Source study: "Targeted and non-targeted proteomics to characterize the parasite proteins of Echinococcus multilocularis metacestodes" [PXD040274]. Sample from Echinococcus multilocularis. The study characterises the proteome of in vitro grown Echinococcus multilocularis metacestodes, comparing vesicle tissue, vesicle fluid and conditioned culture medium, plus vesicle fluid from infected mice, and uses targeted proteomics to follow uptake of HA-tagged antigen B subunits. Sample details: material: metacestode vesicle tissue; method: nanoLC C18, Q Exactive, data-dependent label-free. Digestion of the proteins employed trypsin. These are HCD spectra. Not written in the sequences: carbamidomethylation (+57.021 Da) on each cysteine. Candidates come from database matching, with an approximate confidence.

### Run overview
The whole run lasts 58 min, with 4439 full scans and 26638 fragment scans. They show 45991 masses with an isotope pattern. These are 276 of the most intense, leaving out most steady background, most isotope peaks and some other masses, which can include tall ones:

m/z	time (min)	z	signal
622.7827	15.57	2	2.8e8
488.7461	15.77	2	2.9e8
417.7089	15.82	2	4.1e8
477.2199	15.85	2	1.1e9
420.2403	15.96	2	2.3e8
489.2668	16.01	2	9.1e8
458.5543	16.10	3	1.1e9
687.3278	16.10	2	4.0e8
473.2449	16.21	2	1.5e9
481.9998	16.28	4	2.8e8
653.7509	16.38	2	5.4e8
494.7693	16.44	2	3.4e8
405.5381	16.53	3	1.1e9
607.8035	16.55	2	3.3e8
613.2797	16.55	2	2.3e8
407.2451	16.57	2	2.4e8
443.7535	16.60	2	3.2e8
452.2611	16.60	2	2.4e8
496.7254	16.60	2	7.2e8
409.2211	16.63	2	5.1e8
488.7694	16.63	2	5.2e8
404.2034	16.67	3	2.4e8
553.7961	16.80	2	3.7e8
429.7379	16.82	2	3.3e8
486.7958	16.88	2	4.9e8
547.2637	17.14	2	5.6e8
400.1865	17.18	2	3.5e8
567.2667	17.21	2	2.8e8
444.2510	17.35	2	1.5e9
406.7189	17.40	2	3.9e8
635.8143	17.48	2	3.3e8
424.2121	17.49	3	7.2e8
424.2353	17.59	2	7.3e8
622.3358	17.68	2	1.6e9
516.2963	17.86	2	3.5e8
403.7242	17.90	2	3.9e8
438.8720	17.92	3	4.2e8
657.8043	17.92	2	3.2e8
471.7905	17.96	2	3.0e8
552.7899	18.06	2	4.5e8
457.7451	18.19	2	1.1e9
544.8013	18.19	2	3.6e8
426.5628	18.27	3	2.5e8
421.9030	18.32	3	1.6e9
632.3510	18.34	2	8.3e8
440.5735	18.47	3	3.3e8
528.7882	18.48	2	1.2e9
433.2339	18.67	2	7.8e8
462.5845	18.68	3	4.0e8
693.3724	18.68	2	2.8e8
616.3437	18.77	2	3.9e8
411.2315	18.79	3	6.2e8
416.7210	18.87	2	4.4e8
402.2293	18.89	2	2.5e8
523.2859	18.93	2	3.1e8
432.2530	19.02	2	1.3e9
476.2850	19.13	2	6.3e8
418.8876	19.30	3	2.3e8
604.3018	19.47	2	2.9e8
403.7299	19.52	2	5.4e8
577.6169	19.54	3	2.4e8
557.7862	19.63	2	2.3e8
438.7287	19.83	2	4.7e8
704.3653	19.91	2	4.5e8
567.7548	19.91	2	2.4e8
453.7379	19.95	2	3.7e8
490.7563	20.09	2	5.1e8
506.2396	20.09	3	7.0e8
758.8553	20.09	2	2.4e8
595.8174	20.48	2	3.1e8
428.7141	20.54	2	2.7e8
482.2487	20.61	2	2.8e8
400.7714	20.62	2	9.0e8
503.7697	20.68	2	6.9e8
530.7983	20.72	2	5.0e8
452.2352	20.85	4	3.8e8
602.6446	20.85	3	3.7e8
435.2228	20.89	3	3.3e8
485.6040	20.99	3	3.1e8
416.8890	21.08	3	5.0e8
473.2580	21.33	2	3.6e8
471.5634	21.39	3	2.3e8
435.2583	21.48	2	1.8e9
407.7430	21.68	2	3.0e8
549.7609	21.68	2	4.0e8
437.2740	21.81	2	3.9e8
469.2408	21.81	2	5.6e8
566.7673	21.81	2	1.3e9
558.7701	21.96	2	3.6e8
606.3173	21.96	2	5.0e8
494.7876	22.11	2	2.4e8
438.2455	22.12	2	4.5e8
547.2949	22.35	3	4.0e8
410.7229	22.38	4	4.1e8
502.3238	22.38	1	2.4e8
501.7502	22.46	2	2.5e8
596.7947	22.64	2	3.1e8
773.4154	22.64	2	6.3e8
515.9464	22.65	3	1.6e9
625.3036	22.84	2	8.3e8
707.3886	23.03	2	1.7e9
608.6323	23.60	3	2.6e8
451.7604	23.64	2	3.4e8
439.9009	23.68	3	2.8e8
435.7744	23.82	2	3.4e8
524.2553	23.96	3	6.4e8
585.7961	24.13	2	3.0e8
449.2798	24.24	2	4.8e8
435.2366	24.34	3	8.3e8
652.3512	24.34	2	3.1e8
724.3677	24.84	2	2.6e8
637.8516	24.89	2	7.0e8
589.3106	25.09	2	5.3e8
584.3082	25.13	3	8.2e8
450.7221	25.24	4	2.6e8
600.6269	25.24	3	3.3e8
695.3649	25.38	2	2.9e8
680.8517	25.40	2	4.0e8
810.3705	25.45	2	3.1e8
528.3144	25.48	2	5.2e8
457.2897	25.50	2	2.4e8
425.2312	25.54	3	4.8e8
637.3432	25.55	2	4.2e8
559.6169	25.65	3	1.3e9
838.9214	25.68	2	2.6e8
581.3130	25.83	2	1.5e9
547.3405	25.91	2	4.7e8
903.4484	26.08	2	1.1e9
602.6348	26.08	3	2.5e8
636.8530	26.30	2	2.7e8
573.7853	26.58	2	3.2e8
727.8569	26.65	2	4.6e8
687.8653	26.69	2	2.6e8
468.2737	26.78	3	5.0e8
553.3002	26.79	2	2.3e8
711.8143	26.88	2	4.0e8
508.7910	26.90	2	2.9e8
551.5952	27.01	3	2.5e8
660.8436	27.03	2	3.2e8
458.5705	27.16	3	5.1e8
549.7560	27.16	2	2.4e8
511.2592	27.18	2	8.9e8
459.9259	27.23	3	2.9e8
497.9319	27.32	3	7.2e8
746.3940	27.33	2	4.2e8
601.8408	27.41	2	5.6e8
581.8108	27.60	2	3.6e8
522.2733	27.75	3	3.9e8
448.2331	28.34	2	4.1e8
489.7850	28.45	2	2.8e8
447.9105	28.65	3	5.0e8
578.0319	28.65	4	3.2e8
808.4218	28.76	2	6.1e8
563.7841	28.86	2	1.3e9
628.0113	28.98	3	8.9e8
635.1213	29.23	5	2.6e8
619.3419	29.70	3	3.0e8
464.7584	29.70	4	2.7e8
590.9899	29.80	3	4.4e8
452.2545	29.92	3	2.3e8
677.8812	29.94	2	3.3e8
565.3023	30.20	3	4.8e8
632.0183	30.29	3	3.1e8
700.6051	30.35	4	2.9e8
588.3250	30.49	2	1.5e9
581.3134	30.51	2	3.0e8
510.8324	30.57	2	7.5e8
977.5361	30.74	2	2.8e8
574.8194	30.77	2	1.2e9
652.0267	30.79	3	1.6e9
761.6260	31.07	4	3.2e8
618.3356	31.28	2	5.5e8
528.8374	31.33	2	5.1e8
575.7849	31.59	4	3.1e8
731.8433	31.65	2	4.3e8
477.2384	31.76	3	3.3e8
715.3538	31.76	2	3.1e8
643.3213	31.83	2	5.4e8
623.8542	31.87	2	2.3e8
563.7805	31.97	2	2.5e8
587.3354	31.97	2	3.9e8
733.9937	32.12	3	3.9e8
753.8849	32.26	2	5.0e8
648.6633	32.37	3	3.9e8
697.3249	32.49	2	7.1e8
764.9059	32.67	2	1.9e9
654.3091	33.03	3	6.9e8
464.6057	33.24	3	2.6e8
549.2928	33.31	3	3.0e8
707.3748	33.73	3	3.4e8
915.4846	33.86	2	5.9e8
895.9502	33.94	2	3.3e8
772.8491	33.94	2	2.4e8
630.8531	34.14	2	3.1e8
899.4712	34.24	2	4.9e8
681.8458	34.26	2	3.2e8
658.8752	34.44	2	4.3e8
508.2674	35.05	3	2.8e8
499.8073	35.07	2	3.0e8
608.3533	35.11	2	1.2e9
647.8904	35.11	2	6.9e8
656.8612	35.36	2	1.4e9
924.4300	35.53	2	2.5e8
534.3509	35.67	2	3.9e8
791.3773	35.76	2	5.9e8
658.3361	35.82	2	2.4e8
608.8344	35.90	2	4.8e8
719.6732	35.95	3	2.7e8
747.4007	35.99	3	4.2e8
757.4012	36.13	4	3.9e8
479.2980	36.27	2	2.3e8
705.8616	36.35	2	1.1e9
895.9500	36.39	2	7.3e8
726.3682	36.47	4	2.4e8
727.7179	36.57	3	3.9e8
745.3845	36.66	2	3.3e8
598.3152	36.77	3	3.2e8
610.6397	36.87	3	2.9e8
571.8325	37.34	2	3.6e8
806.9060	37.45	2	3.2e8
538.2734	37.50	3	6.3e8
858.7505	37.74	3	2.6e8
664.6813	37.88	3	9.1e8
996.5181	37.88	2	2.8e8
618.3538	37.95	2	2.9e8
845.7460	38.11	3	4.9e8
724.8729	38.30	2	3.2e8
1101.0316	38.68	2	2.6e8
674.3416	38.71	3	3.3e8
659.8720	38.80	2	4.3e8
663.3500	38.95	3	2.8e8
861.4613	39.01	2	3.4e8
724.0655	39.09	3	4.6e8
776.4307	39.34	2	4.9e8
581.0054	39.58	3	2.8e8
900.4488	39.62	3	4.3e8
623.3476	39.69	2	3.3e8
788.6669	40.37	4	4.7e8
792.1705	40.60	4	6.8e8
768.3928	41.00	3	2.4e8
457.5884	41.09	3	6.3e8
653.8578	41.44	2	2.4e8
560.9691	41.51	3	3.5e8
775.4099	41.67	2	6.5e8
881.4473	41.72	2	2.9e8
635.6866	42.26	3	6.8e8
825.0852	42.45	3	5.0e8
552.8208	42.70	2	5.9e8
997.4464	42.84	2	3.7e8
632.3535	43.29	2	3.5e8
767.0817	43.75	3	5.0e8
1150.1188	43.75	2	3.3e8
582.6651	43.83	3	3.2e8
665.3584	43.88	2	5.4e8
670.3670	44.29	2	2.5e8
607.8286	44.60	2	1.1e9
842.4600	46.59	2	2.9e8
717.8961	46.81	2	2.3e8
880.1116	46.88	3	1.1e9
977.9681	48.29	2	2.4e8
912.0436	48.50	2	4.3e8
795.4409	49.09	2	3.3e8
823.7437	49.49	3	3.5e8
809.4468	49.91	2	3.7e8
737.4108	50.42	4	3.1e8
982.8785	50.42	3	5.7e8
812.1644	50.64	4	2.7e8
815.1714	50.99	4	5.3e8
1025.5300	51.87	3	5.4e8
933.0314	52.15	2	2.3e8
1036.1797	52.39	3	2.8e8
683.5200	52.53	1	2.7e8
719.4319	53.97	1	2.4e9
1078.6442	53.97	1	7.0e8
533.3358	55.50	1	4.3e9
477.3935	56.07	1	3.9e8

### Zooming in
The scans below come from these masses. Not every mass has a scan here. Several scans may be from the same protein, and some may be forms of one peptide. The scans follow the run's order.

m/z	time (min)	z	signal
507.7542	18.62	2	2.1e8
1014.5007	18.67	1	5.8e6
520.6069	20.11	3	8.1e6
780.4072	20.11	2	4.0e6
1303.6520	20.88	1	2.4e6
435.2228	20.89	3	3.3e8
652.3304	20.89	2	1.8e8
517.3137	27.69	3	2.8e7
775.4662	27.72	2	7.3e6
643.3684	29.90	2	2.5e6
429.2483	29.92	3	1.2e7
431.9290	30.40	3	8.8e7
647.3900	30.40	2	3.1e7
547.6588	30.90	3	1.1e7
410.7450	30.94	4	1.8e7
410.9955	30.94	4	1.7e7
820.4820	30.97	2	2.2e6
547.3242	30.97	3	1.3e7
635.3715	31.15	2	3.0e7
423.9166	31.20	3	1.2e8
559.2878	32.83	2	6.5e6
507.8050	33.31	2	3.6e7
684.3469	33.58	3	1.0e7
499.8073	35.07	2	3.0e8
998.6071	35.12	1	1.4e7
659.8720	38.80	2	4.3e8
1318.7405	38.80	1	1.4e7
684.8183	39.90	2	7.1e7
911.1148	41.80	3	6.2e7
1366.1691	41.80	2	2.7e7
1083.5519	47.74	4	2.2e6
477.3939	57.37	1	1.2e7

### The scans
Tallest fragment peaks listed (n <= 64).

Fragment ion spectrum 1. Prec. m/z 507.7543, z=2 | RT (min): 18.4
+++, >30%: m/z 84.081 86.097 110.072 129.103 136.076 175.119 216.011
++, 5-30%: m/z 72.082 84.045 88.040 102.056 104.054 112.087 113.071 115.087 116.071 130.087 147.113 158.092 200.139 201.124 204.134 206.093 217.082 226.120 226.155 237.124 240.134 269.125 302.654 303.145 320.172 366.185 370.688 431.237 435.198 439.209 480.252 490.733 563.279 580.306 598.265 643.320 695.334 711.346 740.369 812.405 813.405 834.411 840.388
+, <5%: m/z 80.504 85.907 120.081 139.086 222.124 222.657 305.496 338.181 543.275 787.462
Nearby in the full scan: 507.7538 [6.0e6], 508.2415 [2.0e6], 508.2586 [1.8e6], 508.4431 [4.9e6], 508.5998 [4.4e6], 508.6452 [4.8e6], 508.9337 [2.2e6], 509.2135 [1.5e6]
Labelled peaks: y1 +R at 175.12; y4 +YLE at 580.31; y5 +D at 695.33; b2 +YR at 320.17; b3 +D at 435.20; b4 +Y at 598.27; b5 +L at 711.35; b6 +E at 840.39; y1-NH3 at 158.09; y4-NH3 at 563.28; y6-NH3 at 834.41; b2-NH3 at 303.15; imm E-H2O at 84.05; imm L/I at 86.10; imm D at 88.04; imm E at 102.06; imm R-NH3 at 112.09; imm Y at 136.08
Best hit: YRDYLER
Certainty: 0.99
Protein: Hypoxanthine phosphoribosyltransferase (EmuJ_000758800, A0A068YCV1)

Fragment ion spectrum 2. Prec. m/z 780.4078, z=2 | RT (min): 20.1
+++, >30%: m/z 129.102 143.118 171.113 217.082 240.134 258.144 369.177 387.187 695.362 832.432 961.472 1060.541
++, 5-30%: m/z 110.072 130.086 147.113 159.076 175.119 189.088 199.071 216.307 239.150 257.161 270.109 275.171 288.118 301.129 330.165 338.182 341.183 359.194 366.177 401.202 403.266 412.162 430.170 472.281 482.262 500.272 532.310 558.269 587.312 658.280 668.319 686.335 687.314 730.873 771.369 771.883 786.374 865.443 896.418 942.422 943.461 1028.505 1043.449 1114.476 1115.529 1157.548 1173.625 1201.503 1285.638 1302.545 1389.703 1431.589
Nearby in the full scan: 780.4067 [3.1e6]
Labelled peaks: y1 +K at 147.11; y2 +Q at 275.17; y3 +K at 403.27; y4 +E at 532.31; y6 +HY at 832.43; y7 +E at 961.47; y8 +V at 1060.54; y9 +I at 1173.63; y9++ at 587.31; y11 +SE at 1389.70; y12++ +A at 730.87; b2 +VA at 171.11; b3 +S at 258.14; b4 +E at 387.19; b5 +I at 500.27; b8 +VEH at 865.44; b9 +Y at 1028.51; b10 +E at 1157.55; b11 +K at 1285.64; y1-H2O at 129.10; y1-NH3 at 130.09; y2-H2O at 257.16; y7-H2O at 943.46; b3-H2O at 240.13; b4-H2O at 369.18; b5-H2O at 482.26; a2 at 143.12; a4 at 359.19; AS internal at 159.08; SE-CO internal at 189.09; SE-H2O internal at 199.07; SE internal at 217.08; ASE-H2O internal at 270.11; ASE internal at 288.12; HY internal at 301.13; SEI internal at 330.17; VEH internal at 366.18; ASEI internal at 401.20; EHY-H2O internal at 412.16; EHY internal at 430.17; HYEK internal at 558.27; imm H at 110.07
Best hit: VASEIVEHYEKQK
Certainty: 0.99
Protein: Hypoxanthine phosphoribosyltransferase (EmuJ_000758800, A0A068YCV1)

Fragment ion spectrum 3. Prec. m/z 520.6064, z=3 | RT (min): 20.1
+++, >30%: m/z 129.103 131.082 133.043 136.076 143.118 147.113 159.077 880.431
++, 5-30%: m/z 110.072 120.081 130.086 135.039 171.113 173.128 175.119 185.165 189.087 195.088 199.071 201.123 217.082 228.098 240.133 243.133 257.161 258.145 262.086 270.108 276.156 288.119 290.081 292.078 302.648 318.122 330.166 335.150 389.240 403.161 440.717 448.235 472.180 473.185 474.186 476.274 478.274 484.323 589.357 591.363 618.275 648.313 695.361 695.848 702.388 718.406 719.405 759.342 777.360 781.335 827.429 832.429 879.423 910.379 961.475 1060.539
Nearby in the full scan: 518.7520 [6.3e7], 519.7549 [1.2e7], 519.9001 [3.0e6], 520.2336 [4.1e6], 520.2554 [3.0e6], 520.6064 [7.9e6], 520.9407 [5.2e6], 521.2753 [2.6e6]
The same neutral mass as scan 2, at another charge and at about the same time. Recurring here: that scan's b2, b3, y1, y6, y7 and y8.
Labelled peaks: y1 +K at 147.11; y6 at 832.43; y7 +E at 961.48; y8 +V at 1060.54; b2 +VA at 171.11; b3 +S at 258.15; y1-H2O at 129.10; y1-NH3 at 130.09; y2-H2O at 257.16; b3-H2O at 240.13; a2 at 143.12; ASE-H2O internal at 270.11; ASE internal at 288.12; SEI internal at 330.17; imm H at 110.07; imm Y at 136.08
Best hit: VASEIVEHYEKQK
Certainty: 0.99
Protein: Hypoxanthine phosphoribosyltransferase (EmuJ_000758800, A0A068YCV1)
Likely interfering peptide: KETSGDYEEALCR (3+, m/z 519.90): y1 at 175.12; y2 at 335.15; y3 at 448.24; b6 at 618.28; y5 at 648.31; y6 at 777.36; b7 at 781.34; b8 at 910.38

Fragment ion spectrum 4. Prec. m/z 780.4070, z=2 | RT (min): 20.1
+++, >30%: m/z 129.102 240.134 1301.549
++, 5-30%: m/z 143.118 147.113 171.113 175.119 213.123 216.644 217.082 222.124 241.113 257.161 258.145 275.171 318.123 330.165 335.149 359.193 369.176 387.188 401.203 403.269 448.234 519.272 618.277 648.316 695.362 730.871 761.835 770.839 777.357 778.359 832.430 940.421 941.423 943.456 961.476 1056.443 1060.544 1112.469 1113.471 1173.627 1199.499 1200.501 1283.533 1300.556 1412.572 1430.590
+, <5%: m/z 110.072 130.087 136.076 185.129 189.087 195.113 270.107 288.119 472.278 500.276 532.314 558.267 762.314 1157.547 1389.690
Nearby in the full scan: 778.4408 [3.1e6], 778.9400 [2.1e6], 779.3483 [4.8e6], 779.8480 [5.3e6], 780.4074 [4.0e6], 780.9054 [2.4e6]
Same precursor as scan 2 and at about the same time. The peaks in common include that scan's y3, y4, y6, y7, y8, y9, y11 and y12++.
Labelled peaks: y1 +K at 147.11; y2 +Q at 275.17; y3 +K at 403.27; y4 +E at 532.31; y6 +HY at 832.43; y7 +E at 961.48; y8 +V at 1060.54; y9 +I at 1173.63; y11 +SE at 1389.69; y12++ +A at 730.87; b2 +VA at 171.11; b3 +S at 258.15; b4 +E at 387.19; b5 +I at 500.28; b10 at 1157.55; y1-H2O at 129.10; y1-NH3 at 130.09; y2-H2O at 257.16; y7-H2O at 943.46; b3-H2O at 240.13; b4-H2O at 369.18; a2 at 143.12; a4 at 359.19; a5 at 472.28; ASE-H2O internal at 270.11; ASE internal at 288.12; SEI internal at 330.17; ASEI internal at 401.20; HYEK internal at 558.27; imm H at 110.07; imm Y at 136.08
Best hit: VASEIVEHYEKQK
Certainty: 0.99
Protein: Hypoxanthine phosphoribosyltransferase (EmuJ_000758800, A0A068YCV1)

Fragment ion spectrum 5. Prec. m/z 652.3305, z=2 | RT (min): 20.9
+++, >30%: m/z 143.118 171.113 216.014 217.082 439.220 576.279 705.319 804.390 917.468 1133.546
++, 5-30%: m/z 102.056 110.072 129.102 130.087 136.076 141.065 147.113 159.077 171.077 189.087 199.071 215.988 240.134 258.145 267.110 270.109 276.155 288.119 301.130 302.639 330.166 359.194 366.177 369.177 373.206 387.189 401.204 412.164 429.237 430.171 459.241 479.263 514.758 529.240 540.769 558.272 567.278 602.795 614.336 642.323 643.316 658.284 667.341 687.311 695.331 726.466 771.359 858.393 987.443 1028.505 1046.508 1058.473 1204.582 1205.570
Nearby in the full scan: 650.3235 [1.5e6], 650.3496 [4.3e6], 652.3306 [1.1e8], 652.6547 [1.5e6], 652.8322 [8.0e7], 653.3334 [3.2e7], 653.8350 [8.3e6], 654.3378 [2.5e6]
Against scan 3, the neutral mass is about 256.15 Da lighter. Recurring here: scan 3's b2, b3 and y1. Shifted by that mass: that scan's y6 to 576.28 (y4 here), y7 to 705.32 (y5 here), y8 to 804.39 (y6 here).
Labelled peaks: y1 +K at 147.11; y2 +E at 276.16; y3 +Y at 439.22; y4 +H at 576.28; y5 +E at 705.32; y6 +V at 804.39; y7 +I at 917.47; y7++ at 459.24; y8 +E at 1046.51; y9 +S at 1133.55; y9++ at 567.28; y10 +A at 1204.58; y10++ at 602.80; b2 +VA at 171.11; b3 +S at 258.15; b4 +E at 387.19; b9 at 1028.51; b9++ at 514.76; y1-H2O at 129.10; y1-NH3 at 130.09; y4-H2O at 558.27; y5-H2O at 687.31; b3-H2O at 240.13; b4-H2O at 369.18; a2 at 143.12; a4 at 359.19; AS-H2O internal at 141.07; AS internal at 159.08; SE-CO internal at 189.09; SE-H2O internal at 199.07; SE internal at 217.08; EH internal at 267.11; ASE-H2O internal at 270.11; ASE internal at 288.12; HY internal at 301.13; SEI internal at 330.17; VEH internal at 366.18; ASEI internal at 401.20; EHY-H2O internal at 412.16; SEIV internal at 429.24; EHY internal at 430.17; IVEH internal at 479.26; VEHY internal at 529.24; imm E at 102.06; imm H at 110.07; imm Y at 136.08
Best hit: VASEIVEHYEK
Certainty: 0.99
Protein: Hypoxanthine phosphoribosyltransferase (EmuJ_000758800, A0A068YCV1)

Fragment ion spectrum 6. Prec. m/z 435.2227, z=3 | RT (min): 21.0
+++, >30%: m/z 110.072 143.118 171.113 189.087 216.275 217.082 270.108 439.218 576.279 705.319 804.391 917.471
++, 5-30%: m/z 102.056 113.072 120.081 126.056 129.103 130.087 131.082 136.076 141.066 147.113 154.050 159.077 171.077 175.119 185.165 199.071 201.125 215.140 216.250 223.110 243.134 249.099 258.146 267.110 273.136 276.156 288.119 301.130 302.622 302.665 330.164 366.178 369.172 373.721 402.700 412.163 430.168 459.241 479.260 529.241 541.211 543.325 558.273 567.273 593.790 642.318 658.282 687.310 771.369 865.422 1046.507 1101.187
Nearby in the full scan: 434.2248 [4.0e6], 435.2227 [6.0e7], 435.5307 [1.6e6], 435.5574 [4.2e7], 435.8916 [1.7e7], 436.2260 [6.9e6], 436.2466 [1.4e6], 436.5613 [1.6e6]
Same neutral mass as scan 5, in a different charge state and at about the same time. Shared peaks include scan 5's y3, y4, y5, y6, y7, y7++, y8 and y9++.
Labelled peaks: y1 +K at 147.11; y2 +E at 276.16; y3 +Y at 439.22; y4 +H at 576.28; y5 +E at 705.32; y6 +V at 804.39; y6++ at 402.70; y7 +I at 917.47; y7++ at 459.24; y8 +E at 1046.51; y9++ +S at 567.27; b2 +VA at 171.11; b3 +S at 258.15; y1-H2O at 129.10; y1-NH3 at 130.09; y4-H2O at 558.27; y5-H2O at 687.31; y10-H2O++ at 593.79; b4-H2O at 369.17; a2 at 143.12; AS-CO internal at 131.08; AS-H2O internal at 141.07; AS internal at 159.08; SE-CO internal at 189.09; SE-H2O internal at 199.07; EI-CO internal at 215.14; SE internal at 217.08; EI internal at 243.13; EH-H2O internal at 249.10; EH internal at 267.11; ASE-H2O internal at 270.11; HY-CO internal at 273.14; ASE internal at 288.12; HY internal at 301.13; SEI internal at 330.16; VEH internal at 366.18; IVEH internal at 479.26; VEHY internal at 529.24; imm E at 102.06; imm H at 110.07; imm Y at 136.08
Best hit: VASEIVEHYEK
Certainty: 0.99
Protein: Hypoxanthine phosphoribosyltransferase (EmuJ_000758800, A0A068YCV1)

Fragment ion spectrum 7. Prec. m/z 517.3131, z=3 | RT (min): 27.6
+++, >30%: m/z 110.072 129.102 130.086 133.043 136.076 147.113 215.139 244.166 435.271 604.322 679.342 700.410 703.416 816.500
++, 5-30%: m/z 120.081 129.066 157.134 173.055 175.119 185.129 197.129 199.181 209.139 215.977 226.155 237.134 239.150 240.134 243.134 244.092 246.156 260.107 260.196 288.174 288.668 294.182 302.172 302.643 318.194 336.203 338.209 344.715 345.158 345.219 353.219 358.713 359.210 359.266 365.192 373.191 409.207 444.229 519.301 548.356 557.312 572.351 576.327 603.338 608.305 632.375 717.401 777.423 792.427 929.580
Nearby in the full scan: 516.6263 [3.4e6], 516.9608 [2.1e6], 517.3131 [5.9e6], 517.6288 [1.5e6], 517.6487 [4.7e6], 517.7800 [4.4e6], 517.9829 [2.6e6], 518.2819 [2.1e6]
Labelled peaks: y1 +K at 147.11; y2 +L at 260.20; y3 +V at 359.27; y4 +C at 519.30; y5 +I at 632.38; y6 +A at 703.42; y7 +I at 816.50; y8 +I at 929.58; y1-H2O at 129.10; y1-NH3 at 130.09; b2-H2O at 239.15; b2-NH3 at 240.13; b2-H2O++ at 120.08; b5-H2O at 603.34; b5-NH3 at 604.32; b5-H2O++ at 302.17; b6-NH3 at 717.40; b6-H2O++ at 358.71; b6-NH3++ at 359.21; AIC internal at 345.16; VQH internal at 365.19; ICV internal at 373.19; HIIA internal at 435.27; AICV internal at 444.23; imm H at 110.07; imm C(cam) at 133.04
Best hit: QKVQHIIAICVLK
Certainty: 0.99
Protein: Hypoxanthine phosphoribosyltransferase (EmuJ_000758800, A0A068YCV1)

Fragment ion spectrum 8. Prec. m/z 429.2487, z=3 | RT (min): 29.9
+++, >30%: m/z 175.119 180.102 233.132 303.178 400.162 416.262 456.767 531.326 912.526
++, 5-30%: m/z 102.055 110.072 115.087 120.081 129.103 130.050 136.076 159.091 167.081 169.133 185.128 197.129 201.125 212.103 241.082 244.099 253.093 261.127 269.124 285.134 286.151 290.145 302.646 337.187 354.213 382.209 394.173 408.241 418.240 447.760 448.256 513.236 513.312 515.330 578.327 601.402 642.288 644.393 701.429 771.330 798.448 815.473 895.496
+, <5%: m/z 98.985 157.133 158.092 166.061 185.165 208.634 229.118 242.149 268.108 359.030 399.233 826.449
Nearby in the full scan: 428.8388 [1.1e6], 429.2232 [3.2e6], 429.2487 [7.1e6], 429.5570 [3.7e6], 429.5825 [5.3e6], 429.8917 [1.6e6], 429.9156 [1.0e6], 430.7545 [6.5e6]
Labelled peaks: y1 +R at 175.12; y2 +D at 290.15; y3 +K at 418.24; y4 +I at 531.33; y6 +GL at 701.43; y7 +N at 815.47; y7++ at 408.24; y8 +P at 912.53; y8++ at 456.77; y9++ +I at 513.31; b2 +LM(ox) at 261.13; y1-NH3 at 158.09; y7-NH3 at 798.45; y7-H2O++ at 399.23; y8-NH3 at 895.50; y8-H2O++ at 447.76; y8-NH3++ at 448.26; b2-CH4SO at 197.13; b6-CH4SO at 578.33; a2 at 233.13; PNG internal at 269.12; IPNG internal at 382.21
Best hit: LM(ox)IPNGLIKDR
Certainty: 0.99
Protein: Hypoxanthine phosphoribosyltransferase (EmuJ_000758800, A0A068YCV1)

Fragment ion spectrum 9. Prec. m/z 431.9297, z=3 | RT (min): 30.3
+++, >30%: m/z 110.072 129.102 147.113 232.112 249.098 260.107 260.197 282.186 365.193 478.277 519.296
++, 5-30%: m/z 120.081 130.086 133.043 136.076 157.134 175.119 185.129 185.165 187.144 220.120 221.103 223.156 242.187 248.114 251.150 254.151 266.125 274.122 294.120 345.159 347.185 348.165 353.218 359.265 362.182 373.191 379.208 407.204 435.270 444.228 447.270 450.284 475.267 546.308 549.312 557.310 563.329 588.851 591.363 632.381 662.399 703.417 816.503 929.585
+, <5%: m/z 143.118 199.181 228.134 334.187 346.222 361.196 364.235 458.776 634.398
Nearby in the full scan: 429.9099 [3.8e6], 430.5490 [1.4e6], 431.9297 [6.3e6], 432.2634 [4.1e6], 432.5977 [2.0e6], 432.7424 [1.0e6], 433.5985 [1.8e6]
Compared with scan 7, this peptide measures about 256.15 Da lighter. Shared peaks include scan 7's y1, y2, y3, y4, y5, y6, y7 and y8.
Labelled peaks: y1 +K at 147.11; y2 +L at 260.20; y3 +V at 359.27; y4 +C at 519.30; y5 +I at 632.38; y6 +A at 703.42; y7 +I at 816.50; y8 +I at 929.59; b2 +VQ at 228.13; b3 +H at 365.19; b4 +I at 478.28; b5 +I at 591.36; b6 +A at 662.40; y1-H2O at 129.10; y1-NH3 at 130.09; y2-H2O at 242.19; b3-H2O at 347.19; b3-NH3 at 348.17; a4 at 450.28; IA-CO internal at 157.13; IA internal at 185.13; HI-CO internal at 223.16; CV-CO internal at 232.11; HI internal at 251.15; CV internal at 260.11; QH internal at 266.13; IC internal at 274.12; AIC internal at 345.16; HII internal at 364.24; ICV internal at 373.19; QHI internal at 379.21; HIIA internal at 435.27; AICV internal at 444.23; imm H at 110.07; imm C(cam) at 133.04
Best hit: VQHIIAICVLK
Certainty: 0.99
Protein: Hypoxanthine phosphoribosyltransferase (EmuJ_000758800, A0A068YCV1)

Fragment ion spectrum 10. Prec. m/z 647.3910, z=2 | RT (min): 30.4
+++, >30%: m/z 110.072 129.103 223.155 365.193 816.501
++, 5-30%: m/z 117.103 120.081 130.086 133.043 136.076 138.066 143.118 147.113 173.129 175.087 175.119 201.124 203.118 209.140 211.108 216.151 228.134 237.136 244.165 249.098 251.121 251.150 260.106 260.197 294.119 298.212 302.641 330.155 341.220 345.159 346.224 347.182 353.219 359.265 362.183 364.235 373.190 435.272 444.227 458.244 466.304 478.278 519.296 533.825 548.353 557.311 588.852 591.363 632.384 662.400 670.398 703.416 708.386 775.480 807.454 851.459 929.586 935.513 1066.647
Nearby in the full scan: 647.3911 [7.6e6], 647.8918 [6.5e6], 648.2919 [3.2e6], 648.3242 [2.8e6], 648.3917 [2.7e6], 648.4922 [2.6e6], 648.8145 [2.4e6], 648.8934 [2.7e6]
Same neutral mass as scan 9, at another charge and at about the same time. Shared peaks include that scan's y1, y2, y3, y4, y5, y6, y7 and y8.
Labelled peaks: y1 +K at 147.11; y2 +L at 260.20; y3 +V at 359.27; y4 +C at 519.30; y5 +I at 632.38; y6 +A at 703.42; y7 +I at 816.50; y8 +I at 929.59; y9 +H at 1066.65; y9++ at 533.83; b2 +VQ at 228.13; b3 +H at 365.19; b4 +I at 478.28; b5 +I at 591.36; b6 +A at 662.40; b7 +I at 775.48; b8 +C at 935.51; y1-H2O at 129.10; y1-NH3 at 130.09; b2-NH3 at 211.11; b3-H2O at 347.18; HI-CO internal at 223.16; HI internal at 251.15; CV internal at 260.11; IIA internal at 298.21; AIC internal at 345.16; HII internal at 364.24; ICV internal at 373.19; HIIA internal at 435.27; AICV internal at 444.23; IAIC internal at 458.24; imm H at 110.07; imm C(cam) at 133.04
Best hit: VQHIIAICVLK
Certainty: 0.99
Protein: Hypoxanthine phosphoribosyltransferase (EmuJ_000758800, A0A068YCV1)

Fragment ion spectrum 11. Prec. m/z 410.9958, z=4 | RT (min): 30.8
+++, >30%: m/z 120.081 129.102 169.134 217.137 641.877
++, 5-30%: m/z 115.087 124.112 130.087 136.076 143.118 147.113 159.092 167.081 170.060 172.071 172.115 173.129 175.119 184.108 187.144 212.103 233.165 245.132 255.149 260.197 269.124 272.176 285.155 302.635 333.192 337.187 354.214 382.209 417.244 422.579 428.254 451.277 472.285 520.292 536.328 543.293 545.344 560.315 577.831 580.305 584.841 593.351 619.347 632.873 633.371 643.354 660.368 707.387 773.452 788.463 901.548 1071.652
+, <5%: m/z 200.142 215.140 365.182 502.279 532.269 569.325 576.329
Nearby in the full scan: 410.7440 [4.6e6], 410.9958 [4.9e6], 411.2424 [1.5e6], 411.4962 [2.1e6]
Labelled peaks: y1 +K at 147.11; y4 +RIE at 545.34; y5 +D at 660.37; y6 +K at 788.46; y7 +I at 901.55; y7++ at 451.28; y9 +GL at 1071.65; y9++ at 536.33; y10++ +N at 593.35; y11++ +P at 641.88; y11+++ at 428.25; b2 +LM at 245.13; y1-H2O at 129.10; y1-NH3 at 130.09; y10-NH3++ at 584.84; y11-H2O++ at 632.87; y11-NH3++ at 633.37; a2 at 217.14; PNG internal at 269.12; NGL internal at 285.16; IPNG internal at 382.21
Best hit: LMIPNGLIKDRIEK picked at isotope +1
Certainty: 0.99
Protein: Hypoxanthine phosphoribosyltransferase (EmuJ_000758800, A0A068YCV1)

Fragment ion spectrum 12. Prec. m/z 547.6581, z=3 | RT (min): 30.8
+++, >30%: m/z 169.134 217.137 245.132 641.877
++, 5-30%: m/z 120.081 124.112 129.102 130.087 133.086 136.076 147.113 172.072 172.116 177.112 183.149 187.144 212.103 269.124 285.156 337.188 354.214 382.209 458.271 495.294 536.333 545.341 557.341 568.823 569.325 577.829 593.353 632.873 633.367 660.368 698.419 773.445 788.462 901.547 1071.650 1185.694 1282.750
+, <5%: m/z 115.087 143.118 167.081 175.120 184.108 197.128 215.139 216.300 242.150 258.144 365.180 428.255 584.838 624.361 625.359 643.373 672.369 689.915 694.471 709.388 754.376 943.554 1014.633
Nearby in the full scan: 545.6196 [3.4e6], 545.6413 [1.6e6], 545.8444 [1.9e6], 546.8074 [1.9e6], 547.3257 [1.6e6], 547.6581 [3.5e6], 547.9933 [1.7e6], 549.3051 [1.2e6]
Labelled peaks: y1 +K at 147.11; y4 +RIE at 545.34; y5 +D at 660.37; y6 +K at 788.46; y7 +I at 901.55; y8 +L at 1014.63; y9 +G at 1071.65; y9++ at 536.33; y10 +N at 1185.69; y10++ at 593.35; y11 +P at 1282.75; y11++ at 641.88; y11+++ at 428.26; y12++ +I at 698.42; b2 +LM at 245.13; y1-H2O at 129.10; y1-NH3 at 130.09; y2-H2O at 258.14; y10-NH3++ at 584.84; y11-H2O++ at 632.87; y11-NH3++ at 633.37; a2 at 217.14; NG internal at 172.07; PN-CO internal at 184.11; PN internal at 212.10; PNG internal at 269.12; NGL internal at 285.16; IPNG internal at 382.21; PNGLI internal at 495.29
Best hit: LMIPNGLIKDRIEK picked at isotope +1
Certainty: 0.99
Protein: Hypoxanthine phosphoribosyltransferase (EmuJ_000758800, A0A068YCV1)

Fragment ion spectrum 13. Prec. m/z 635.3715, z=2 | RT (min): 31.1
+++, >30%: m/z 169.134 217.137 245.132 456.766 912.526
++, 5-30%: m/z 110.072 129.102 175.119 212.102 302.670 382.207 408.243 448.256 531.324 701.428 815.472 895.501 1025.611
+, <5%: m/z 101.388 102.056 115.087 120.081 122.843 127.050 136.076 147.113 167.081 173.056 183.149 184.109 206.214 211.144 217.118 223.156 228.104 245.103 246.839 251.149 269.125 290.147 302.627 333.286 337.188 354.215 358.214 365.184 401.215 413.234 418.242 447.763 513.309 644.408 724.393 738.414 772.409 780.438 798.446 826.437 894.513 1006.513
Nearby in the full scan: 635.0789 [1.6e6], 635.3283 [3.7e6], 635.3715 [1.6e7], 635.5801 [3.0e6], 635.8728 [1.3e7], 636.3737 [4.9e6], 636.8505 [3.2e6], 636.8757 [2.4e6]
Compared with scan 8, the neutral mass is about 16.00 Da lighter. The peaks in common include that scan's y3, y4, y6, y7, y7++, y8, y8++ and y9++. Shifted by that mass: that scan's b2 to 245.13.
Labelled peaks: y1 +R at 175.12; y2 +D at 290.15; y3 +K at 418.24; y4 +I at 531.32; y5 +L at 644.41; y6 +G at 701.43; y7 +N at 815.47; y7++ at 408.24; y8 +P at 912.53; y8++ at 456.77; y9 +I at 1025.61; y9++ at 513.31; b2 +LM at 245.13; b3 +I at 358.21; y3-NH3 at 401.22; y7-NH3 at 798.45; y8-H2O at 894.51; y8-NH3 at 895.50; y8-H2O++ at 447.76; y8-NH3++ at 448.26; a2 at 217.14; IP-CO internal at 183.15; PN-CO internal at 184.11; IP internal at 211.14; PN internal at 212.10; PNG internal at 269.13; IPNG internal at 382.21
Best hit: LMIPNGLIKDR
Certainty: 0.99
Protein: Hypoxanthine phosphoribosyltransferase (EmuJ_000758800, A0A068YCV1)

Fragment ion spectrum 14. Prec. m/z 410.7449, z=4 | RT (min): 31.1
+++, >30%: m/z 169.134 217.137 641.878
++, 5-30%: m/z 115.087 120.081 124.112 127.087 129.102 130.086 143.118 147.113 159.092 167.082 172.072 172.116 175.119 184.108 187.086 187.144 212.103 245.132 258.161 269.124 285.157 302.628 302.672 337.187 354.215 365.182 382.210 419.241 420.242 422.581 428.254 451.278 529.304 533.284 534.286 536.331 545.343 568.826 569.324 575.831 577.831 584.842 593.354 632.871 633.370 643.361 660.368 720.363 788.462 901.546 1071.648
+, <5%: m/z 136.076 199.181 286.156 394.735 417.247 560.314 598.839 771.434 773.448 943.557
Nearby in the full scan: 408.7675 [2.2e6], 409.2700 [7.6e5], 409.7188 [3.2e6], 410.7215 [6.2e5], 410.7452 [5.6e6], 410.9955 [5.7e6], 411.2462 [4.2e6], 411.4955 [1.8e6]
Against scan 13, the neutral mass is about 370.22 Da heavier. Shared peaks include that scan's b2. Moved by the same mass: scan 13's y1 to 545.34 (y4 here), y2 to 660.37 (y5 here), y3 to 788.46 (y6 here), y4 to 901.55 (y7 here), y6 to 1071.65 (y9 here).
Labelled peaks: y1 +K at 147.11; y4 +RIE at 545.34; y5 +D at 660.37; y6 +K at 788.46; y6++ at 394.74; y7 +I at 901.55; y7++ at 451.28; y9 +GL at 1071.65; y9++ at 536.33; y10++ +N at 593.35; y11++ +P at 641.88; y11+++ at 428.25; b2 +LM at 245.13; y1-H2O at 129.10; y1-NH3 at 130.09; y6-NH3 at 771.43; y10-NH3++ at 584.84; y11-H2O++ at 632.87; y11-NH3++ at 633.37; a2 at 217.14; NG internal at 172.07; PN-CO internal at 184.11; PN internal at 212.10; PNG internal at 269.12; NGL internal at 285.16; IPNG internal at 382.21
Best hit: LMIPNGLIKDRIEK
Certainty: 0.99
Protein: Hypoxanthine phosphoribosyltransferase (EmuJ_000758800, A0A068YCV1)

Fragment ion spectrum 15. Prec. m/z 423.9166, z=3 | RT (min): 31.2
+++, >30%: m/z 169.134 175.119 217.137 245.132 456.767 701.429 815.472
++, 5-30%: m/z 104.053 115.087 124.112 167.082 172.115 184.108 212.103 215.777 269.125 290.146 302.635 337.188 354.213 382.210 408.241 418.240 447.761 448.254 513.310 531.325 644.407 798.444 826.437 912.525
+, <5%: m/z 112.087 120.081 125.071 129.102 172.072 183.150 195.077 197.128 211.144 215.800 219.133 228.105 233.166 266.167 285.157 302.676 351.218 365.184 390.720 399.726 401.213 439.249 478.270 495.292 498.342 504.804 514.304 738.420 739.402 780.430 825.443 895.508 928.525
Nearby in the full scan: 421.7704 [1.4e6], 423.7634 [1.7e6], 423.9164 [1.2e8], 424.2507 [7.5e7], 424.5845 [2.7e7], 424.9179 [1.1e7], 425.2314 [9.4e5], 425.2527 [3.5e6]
The same neutral mass as scan 13, at another charge and at about the same time. The peaks in common include that scan's y4, y5, y6, y7, y7++, y8, y8++ and y9++.
Labelled peaks: y1 +R at 175.12; y2 +D at 290.15; y3 +K at 418.24; y4 +I at 531.33; y4++ at 266.17; y5 +L at 644.41; y6 +G at 701.43; y6++ at 351.22; y7 +N at 815.47; y7++ at 408.24; y8 +P at 912.53; y8++ at 456.77; y9++ +I at 513.31; b2 +LM at 245.13; y3-NH3 at 401.21; y4-NH3 at 514.30; y7-NH3 at 798.44; y7-NH3++ at 399.73; y8-NH3 at 895.51; y8-H2O++ at 447.76; y8-NH3++ at 448.25; a2 at 217.14; NG internal at 172.07; IP-CO internal at 183.15; PN-CO internal at 184.11; IP internal at 211.14; PN internal at 212.10; PNG internal at 269.13; NGL internal at 285.16; IPNG internal at 382.21; PNGLI internal at 495.29; imm M at 104.05; imm R-NH3 at 112.09
Best hit: LMIPNGLIKDR
Certainty: 0.99
Protein: Hypoxanthine phosphoribosyltransferase (EmuJ_000758800, A0A068YCV1)

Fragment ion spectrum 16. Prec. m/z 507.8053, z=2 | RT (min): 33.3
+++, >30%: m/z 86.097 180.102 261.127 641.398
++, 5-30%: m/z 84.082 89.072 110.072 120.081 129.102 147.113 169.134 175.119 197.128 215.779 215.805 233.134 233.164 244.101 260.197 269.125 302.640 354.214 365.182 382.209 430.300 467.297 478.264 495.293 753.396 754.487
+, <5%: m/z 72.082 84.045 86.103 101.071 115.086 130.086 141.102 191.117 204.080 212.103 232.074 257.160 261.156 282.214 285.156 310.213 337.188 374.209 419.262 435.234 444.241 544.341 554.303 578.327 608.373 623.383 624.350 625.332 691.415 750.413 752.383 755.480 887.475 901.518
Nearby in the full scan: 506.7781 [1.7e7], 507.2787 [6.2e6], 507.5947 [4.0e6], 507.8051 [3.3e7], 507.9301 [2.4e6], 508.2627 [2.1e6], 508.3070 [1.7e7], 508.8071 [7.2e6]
Against scan 8, the neutral mass is about 271.13 Da lighter. The peaks in common include that scan's b2. Shifted by that mass: that scan's y3 to 147.11 (y1 here), y4 to 260.20 (y2 here), y6 to 430.30 (y4 here), y7 to 544.34 (y5 here), y8 to 641.40 (y6 here).
Labelled peaks: y1 +K at 147.11; y2 +I at 260.20; y4 +GL at 430.30; y5 +N at 544.34; y6 +P at 641.40; y7 +I at 754.49; y8 +M(ox) at 901.52; b2 +LM(ox) at 261.13; b3 +I at 374.21; y1-H2O at 129.10; y1-NH3 at 130.09; b2-CH4SO at 197.13; b3-CH4SO at 310.21; b6-CH4SO at 578.33; b7-CH4SO at 691.42; a2 at 233.13; PNG internal at 269.13; NGL internal at 285.16; IPNG internal at 382.21; PNGLI internal at 495.29; imm K-NH3 at 84.08; imm L/I at 86.10
Best hit: LM(ox)IPNGLIK
Certainty: 0.99
Protein: Hypoxanthine phosphoribosyltransferase (EmuJ_000758800, A0A068YCV1)

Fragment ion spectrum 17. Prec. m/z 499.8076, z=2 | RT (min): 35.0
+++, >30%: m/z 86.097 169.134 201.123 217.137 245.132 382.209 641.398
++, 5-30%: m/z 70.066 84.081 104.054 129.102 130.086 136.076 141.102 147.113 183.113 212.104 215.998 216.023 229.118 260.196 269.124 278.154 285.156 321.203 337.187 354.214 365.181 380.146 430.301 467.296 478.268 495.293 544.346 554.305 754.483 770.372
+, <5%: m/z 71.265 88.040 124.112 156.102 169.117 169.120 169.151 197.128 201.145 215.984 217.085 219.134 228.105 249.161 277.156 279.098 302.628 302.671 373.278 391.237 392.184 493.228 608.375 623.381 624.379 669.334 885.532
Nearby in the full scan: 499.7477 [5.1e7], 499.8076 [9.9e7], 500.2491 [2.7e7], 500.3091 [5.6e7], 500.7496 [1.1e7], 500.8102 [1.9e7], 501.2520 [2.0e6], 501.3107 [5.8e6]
Compared with scan 16, this peptide measures about 16.00 Da lighter. Shared peaks include that scan's y1, y2, y4, y5, y6 and y7. Shifted by that mass: scan 16's b2 to 245.13.
Labelled peaks: y1 +K at 147.11; y2 +I at 260.20; y3 +L at 373.28; y4 +G at 430.30; y5 +N at 544.35; y6 +P at 641.40; y6++ at 321.20; y7 +I at 754.48; b2 +LM at 245.13; y1-H2O at 129.10; y1-NH3 at 130.09; a2 at 217.14; PN internal at 212.10; PNG internal at 269.12; NGL internal at 285.16; IPNG internal at 382.21; PNGLI internal at 495.29; imm P at 70.07; imm K-NH3 at 84.08; imm L/I at 86.10; imm M at 104.05
Best hit: LMIPNGLIK
Certainty: 0.99
Protein: Hypoxanthine phosphoribosyltransferase (EmuJ_000758800, A0A068YCV1)

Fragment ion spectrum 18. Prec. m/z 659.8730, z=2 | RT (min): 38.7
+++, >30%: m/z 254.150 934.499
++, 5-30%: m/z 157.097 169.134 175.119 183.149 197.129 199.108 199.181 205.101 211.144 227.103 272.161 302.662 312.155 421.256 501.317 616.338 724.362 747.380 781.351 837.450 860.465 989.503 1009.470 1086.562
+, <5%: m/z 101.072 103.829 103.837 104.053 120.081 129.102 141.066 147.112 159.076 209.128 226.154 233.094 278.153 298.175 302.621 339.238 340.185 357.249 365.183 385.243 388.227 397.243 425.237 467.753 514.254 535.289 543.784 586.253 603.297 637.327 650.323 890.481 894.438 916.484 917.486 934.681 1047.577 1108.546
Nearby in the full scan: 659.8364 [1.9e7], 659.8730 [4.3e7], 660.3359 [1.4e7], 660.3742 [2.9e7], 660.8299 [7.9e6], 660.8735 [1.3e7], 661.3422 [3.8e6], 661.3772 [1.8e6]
Labelled peaks: y1 +R at 175.12; y3 +FV at 421.26; y5 +TD at 637.33; y6 +S at 724.36; y7 +I at 837.45; y8 +P at 934.50; y8++ at 467.75; y9 +I at 1047.58; b2 +GT at 159.08; b3 +L at 272.16; b4 +I at 385.24; y8-H2O at 916.48; b2-H2O at 141.07; b3-H2O at 254.15; a4 at 357.25; IP-CO internal at 183.15; IP internal at 211.14; PIS internal at 298.18; PISTD internal at 514.25; imm F at 120.08
Best hit: GTLIPISTDFVR
Certainty: 0.99
Protein: Hypoxanthine phosphoribosyltransferase (EmuJ_000758800, A0A068YCV1)

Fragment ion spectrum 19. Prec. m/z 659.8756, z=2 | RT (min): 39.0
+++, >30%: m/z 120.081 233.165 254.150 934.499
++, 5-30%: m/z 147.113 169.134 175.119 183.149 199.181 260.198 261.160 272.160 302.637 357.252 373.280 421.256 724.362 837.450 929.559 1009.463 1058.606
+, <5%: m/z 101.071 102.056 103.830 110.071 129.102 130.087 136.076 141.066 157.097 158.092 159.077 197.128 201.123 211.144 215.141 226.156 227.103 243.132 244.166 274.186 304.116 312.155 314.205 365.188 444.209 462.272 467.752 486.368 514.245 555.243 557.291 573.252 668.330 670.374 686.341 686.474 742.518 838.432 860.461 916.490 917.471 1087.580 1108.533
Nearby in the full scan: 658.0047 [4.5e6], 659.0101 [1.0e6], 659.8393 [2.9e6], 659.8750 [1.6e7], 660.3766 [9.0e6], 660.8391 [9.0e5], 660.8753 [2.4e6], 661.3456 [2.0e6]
The same precursor as scan 18 and at about the same time. Shared peaks include scan 18's b2, b3, y1, y3, y6, y7, y8 and y8++.
Labelled peaks: y1 +R at 175.12; y2 +V at 274.19; y3 +F at 421.26; y6 +STD at 724.36; y7 +I at 837.45; y8 +P at 934.50; y8++ at 467.75; b2 +GT at 159.08; b3 +L at 272.16; y1-NH3 at 158.09; y8-H2O at 916.49; y8-NH3 at 917.47; b2-H2O at 141.07; b3-H2O at 254.15; a3 at 244.17; IP-CO internal at 183.15; TL-H2O internal at 197.13; IS internal at 201.12; IP internal at 211.14; TL internal at 215.14; STD internal at 304.12; imm F at 120.08
Best hit: GTLIPISTDFVR
Certainty: 0.99
Protein: Hypoxanthine phosphoribosyltransferase (EmuJ_000758800, A0A068YCV1)

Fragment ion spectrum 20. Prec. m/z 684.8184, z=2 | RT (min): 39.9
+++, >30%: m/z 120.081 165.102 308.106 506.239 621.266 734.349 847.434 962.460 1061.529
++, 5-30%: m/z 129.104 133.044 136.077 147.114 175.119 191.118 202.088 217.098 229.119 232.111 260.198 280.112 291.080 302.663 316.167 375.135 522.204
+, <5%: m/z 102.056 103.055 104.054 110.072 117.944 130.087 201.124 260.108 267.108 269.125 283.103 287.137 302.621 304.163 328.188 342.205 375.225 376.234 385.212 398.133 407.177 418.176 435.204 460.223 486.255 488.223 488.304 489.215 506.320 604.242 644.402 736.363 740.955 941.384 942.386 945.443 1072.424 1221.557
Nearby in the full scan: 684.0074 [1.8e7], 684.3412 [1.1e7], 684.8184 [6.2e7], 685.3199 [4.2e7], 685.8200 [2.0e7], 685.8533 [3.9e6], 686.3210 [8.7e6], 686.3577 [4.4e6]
Labelled peaks: y1 +R at 175.12; y2 +E at 304.16; y3 +M at 435.20; y4 +A at 506.24; y5 +D at 621.27; y6 +I at 734.35; y7 +L at 847.43; y8 +D at 962.46; y9 +V at 1061.53; y10 +C at 1221.56; b2 +FC at 308.11; b3 +V at 407.18; b4 +D at 522.20; y2-NH3 at 287.14; y3-NH3 at 418.18; y4-H2O at 488.22; y4-NH3 at 489.22; y5-NH3 at 604.24; y5-NH3++ at 302.62; y8-NH3 at 945.44; a2 at 280.11; DL-CO internal at 201.12; DL internal at 229.12; CV-CO internal at 232.11; CV internal at 260.11; VDL internal at 328.19; DLI internal at 342.21; CVD internal at 375.14; imm E at 102.06; imm M at 104.05; imm F at 120.08; imm C(cam) at 133.04
Best hit: FCVDLIDAMER
Certainty: 0.99
Protein: Hypoxanthine phosphoribosyltransferase (EmuJ_000758800, A0A068YCV1)

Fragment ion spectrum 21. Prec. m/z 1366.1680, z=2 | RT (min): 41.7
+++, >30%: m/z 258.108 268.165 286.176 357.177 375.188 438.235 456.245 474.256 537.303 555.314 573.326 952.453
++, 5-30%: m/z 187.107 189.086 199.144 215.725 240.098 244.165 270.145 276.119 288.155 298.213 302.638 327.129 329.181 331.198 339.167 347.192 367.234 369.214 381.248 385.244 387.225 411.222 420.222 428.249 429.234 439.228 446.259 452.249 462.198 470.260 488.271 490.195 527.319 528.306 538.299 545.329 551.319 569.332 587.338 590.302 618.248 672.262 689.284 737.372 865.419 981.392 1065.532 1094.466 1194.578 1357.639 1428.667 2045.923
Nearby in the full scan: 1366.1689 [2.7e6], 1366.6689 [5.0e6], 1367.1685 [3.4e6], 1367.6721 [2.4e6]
Labelled peaks: y2 +PK at 244.17; y3 +S at 331.20; y5 +CV at 590.30; y6 +F at 737.37; y7 +Q at 865.42; y8 +S at 952.45; y9 +I at 1065.53; y10 +E at 1194.58; y11 +Y at 1357.64; y12 +A at 1428.67; y17 at 2045.92; b2 +ST at 189.09; b3 +S at 276.12; b4 +V at 375.19; b5 +V at 474.26; b6 +V at 573.33; b3-H2O at 258.11; b4-H2O at 357.18; b5-H2O at 456.25; b6-H2O at 555.31; a4 at 347.19; a5 at 446.26; a6 at 545.33; SV internal at 187.11; VV internal at 199.14; SVV-H2O internal at 268.17; TSV-H2O internal at 270.15; SVV internal at 286.18; TSV internal at 288.16; VVV internal at 298.21; PDN internal at 327.13; ISQ internal at 329.18; SVVV internal at 385.24; TSVV internal at 387.23; PDNY internal at 490.20; PDNYQ internal at 618.25; PDNYQA internal at 689.28
Best hit: STSVVVIPDNYQAYEISQFCVSPK
Certainty: 0.99
Protein: Hypoxanthine phosphoribosyltransferase (EmuJ_000758800, A0A068YCV1)

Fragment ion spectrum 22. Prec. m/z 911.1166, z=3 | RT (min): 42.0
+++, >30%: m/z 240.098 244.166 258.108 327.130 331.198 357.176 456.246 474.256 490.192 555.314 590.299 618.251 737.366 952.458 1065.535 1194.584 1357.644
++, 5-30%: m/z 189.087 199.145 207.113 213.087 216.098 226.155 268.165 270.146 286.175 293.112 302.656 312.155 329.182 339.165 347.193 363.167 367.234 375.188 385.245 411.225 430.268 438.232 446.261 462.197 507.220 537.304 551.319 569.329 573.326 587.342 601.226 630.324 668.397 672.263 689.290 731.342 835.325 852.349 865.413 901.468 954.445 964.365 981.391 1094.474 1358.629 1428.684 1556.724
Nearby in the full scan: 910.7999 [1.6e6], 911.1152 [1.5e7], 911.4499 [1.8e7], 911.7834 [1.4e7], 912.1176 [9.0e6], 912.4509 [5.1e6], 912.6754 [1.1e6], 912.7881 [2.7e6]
The same neutral mass as scan 21, at another charge and at about the same time. The peaks in common include scan 21's y3, y5, y6, y8, y9, y10, y11 and y12.
Labelled peaks: y2 +PK at 244.17; y3 +S at 331.20; y4 +V at 430.27; y5 +C at 590.30; y6 +F at 737.37; y8 +SQ at 952.46; y9 +I at 1065.54; y10 +E at 1194.58; y11 +Y at 1357.64; y12 +A at 1428.68; b2 +ST at 189.09; b4 +SV at 375.19; b5 +V at 474.26; b6 +V at 573.33; y2-H2O at 226.16; b3-H2O at 258.11; b4-H2O at 357.18; b5-H2O at 456.25; b6-H2O at 555.31; b7-H2O at 668.40; a4 at 347.19; a5 at 446.26; VV internal at 199.15; PD internal at 213.09; SQ internal at 216.10; SVV-H2O internal at 268.17; SVV internal at 286.18; YE internal at 293.11; PDN internal at 327.13; ISQ internal at 329.18; YQA internal at 363.17; SVVV internal at 385.25; PDNY internal at 490.19; PDNYQ internal at 618.25; PDNYQA internal at 689.29
Best hit: STSVVVIPDNYQAYEISQFCVSPK
Certainty: 0.99
Protein: Hypoxanthine phosphoribosyltransferase (EmuJ_000758800, A0A068YCV1)

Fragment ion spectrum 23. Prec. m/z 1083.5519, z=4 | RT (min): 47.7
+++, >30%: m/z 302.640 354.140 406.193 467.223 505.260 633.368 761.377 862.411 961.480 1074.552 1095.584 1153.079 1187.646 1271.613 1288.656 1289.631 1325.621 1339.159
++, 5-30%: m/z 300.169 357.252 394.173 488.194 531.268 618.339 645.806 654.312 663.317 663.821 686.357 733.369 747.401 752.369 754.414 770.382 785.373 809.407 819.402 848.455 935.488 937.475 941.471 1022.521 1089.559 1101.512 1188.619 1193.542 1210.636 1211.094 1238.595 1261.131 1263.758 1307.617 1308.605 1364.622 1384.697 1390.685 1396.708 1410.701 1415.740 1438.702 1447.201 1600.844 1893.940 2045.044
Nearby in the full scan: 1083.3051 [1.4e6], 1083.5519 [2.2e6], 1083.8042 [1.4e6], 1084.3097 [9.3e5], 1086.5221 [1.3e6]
Labelled peaks: y4 at 406.19; y5 +V at 505.26; y6 +I at 618.34; y7 +D at 733.37; y8 +E at 862.41; y9 +V at 961.48; y10 +I at 1074.55; y11 +L at 1187.65; y13 +DI at 1415.74; y15 +GK at 1600.84; y20++ at 1095.58; y21++ +D at 1153.08; y24++ +GVD at 1288.66; y25++ +T at 1339.16; b5 at 633.37; b6 +N at 747.40; b7 +T at 848.46; b8 +S at 935.49; b9 +S at 1022.52; b11 +TD at 1238.60; b12 +S at 1325.62; b12++ at 663.32; b13 +I at 1438.70; b14++ +T at 770.38; b12-H2O at 1307.62; b12-NH3 at 1308.61; b12-H2O++ at 654.31; b14-H2O++ at 761.38; b12++ isotope at 663.82
Best hit: IRSYLNTSSTDSITLTGVDDPSIYEGKDILIVEDIVDSGK picked at isotope +2
Certainty: 0.99
Protein: Hypoxanthine phosphoribosyltransferase (EmuJ_000758800, A0A068YCV1)

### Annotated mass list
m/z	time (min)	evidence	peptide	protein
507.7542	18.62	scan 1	YRDYLER	Hypoxanthine phosphoribosyltransferase (A0A068YCV1)
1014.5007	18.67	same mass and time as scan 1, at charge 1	YRDYLER	Hypoxanthine phosphoribosyltransferase (A0A068YCV1)
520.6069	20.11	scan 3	VASEIVEHYEKQK	Hypoxanthine phosphoribosyltransferase (A0A068YCV1)
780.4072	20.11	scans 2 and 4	VASEIVEHYEKQK	Hypoxanthine phosphoribosyltransferase (A0A068YCV1)
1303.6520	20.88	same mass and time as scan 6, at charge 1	VASEIVEHYEK	Hypoxanthine phosphoribosyltransferase (A0A068YCV1)
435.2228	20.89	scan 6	VASEIVEHYEK	Hypoxanthine phosphoribosyltransferase (A0A068YCV1)
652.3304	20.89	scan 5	VASEIVEHYEK	Hypoxanthine phosphoribosyltransferase (A0A068YCV1)
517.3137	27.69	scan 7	QKVQHIIAICVLK	Hypoxanthine phosphoribosyltransferase (A0A068YCV1)
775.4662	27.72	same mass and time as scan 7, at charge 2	QKVQHIIAICVLK	Hypoxanthine phosphoribosyltransferase (A0A068YCV1)
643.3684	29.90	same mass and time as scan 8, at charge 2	LM(ox)IPNGLIKDR	Hypoxanthine phosphoribosyltransferase (A0A068YCV1)
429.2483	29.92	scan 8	LM(ox)IPNGLIKDR	Hypoxanthine phosphoribosyltransferase (A0A068YCV1)
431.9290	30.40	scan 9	VQHIIAICVLK	Hypoxanthine phosphoribosyltransferase (A0A068YCV1)
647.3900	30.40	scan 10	VQHIIAICVLK	Hypoxanthine phosphoribosyltransferase (A0A068YCV1)
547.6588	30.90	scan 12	LMIPNGLIKDRIEK picked at isotope +1	Hypoxanthine phosphoribosyltransferase (A0A068YCV1)
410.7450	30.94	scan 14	LMIPNGLIKDRIEK	Hypoxanthine phosphoribosyltransferase (A0A068YCV1)
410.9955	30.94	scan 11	LMIPNGLIKDRIEK picked at isotope +1	Hypoxanthine phosphoribosyltransferase (A0A068YCV1)
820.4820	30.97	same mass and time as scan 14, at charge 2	LMIPNGLIKDRIEK	Hypoxanthine phosphoribosyltransferase (A0A068YCV1)
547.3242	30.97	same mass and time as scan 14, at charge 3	LMIPNGLIKDRIEK	Hypoxanthine phosphoribosyltransferase (A0A068YCV1)
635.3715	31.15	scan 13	LMIPNGLIKDR	Hypoxanthine phosphoribosyltransferase (A0A068YCV1)
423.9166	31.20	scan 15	LMIPNGLIKDR	Hypoxanthine phosphoribosyltransferase (A0A068YCV1)
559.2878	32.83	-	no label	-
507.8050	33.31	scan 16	LM(ox)IPNGLIK	Hypoxanthine phosphoribosyltransferase (A0A068YCV1)
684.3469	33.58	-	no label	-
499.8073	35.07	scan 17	LMIPNGLIK	Hypoxanthine phosphoribosyltransferase (A0A068YCV1)
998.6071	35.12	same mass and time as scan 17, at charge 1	LMIPNGLIK	Hypoxanthine phosphoribosyltransferase (A0A068YCV1)
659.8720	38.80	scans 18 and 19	GTLIPISTDFVR	Hypoxanthine phosphoribosyltransferase (A0A068YCV1)
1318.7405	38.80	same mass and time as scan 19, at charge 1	GTLIPISTDFVR	Hypoxanthine phosphoribosyltransferase (A0A068YCV1)
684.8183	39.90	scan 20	FCVDLIDAMER	Hypoxanthine phosphoribosyltransferase (A0A068YCV1)
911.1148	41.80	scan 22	STSVVVIPDNYQAYEISQFCVSPK	Hypoxanthine phosphoribosyltransferase (A0A068YCV1)
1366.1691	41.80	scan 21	STSVVVIPDNYQAYEISQFCVSPK	Hypoxanthine phosphoribosyltransferase (A0A068YCV1)
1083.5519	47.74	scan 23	IRSYLNTSSTDSITLTGVDDPSIYEGKDILIVEDIVDSGK picked at isotope +2	Hypoxanthine phosphoribosyltransferase (A0A068YCV1)
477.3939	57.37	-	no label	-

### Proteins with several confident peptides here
- Scans 1, 2, 3, 4, 5, 6, 7, 8, 9, 10, 11, 12, 13, 14, 15, 16, 17, 18, 19, 20, 21, 22 and 23: 12 peptides of Hypoxanthine phosphoribosyltransferase (EmuJ_000758800, A0A068YCV1). These scans cover residues 50-118, 123-133 and 139-190 of its 283 residues.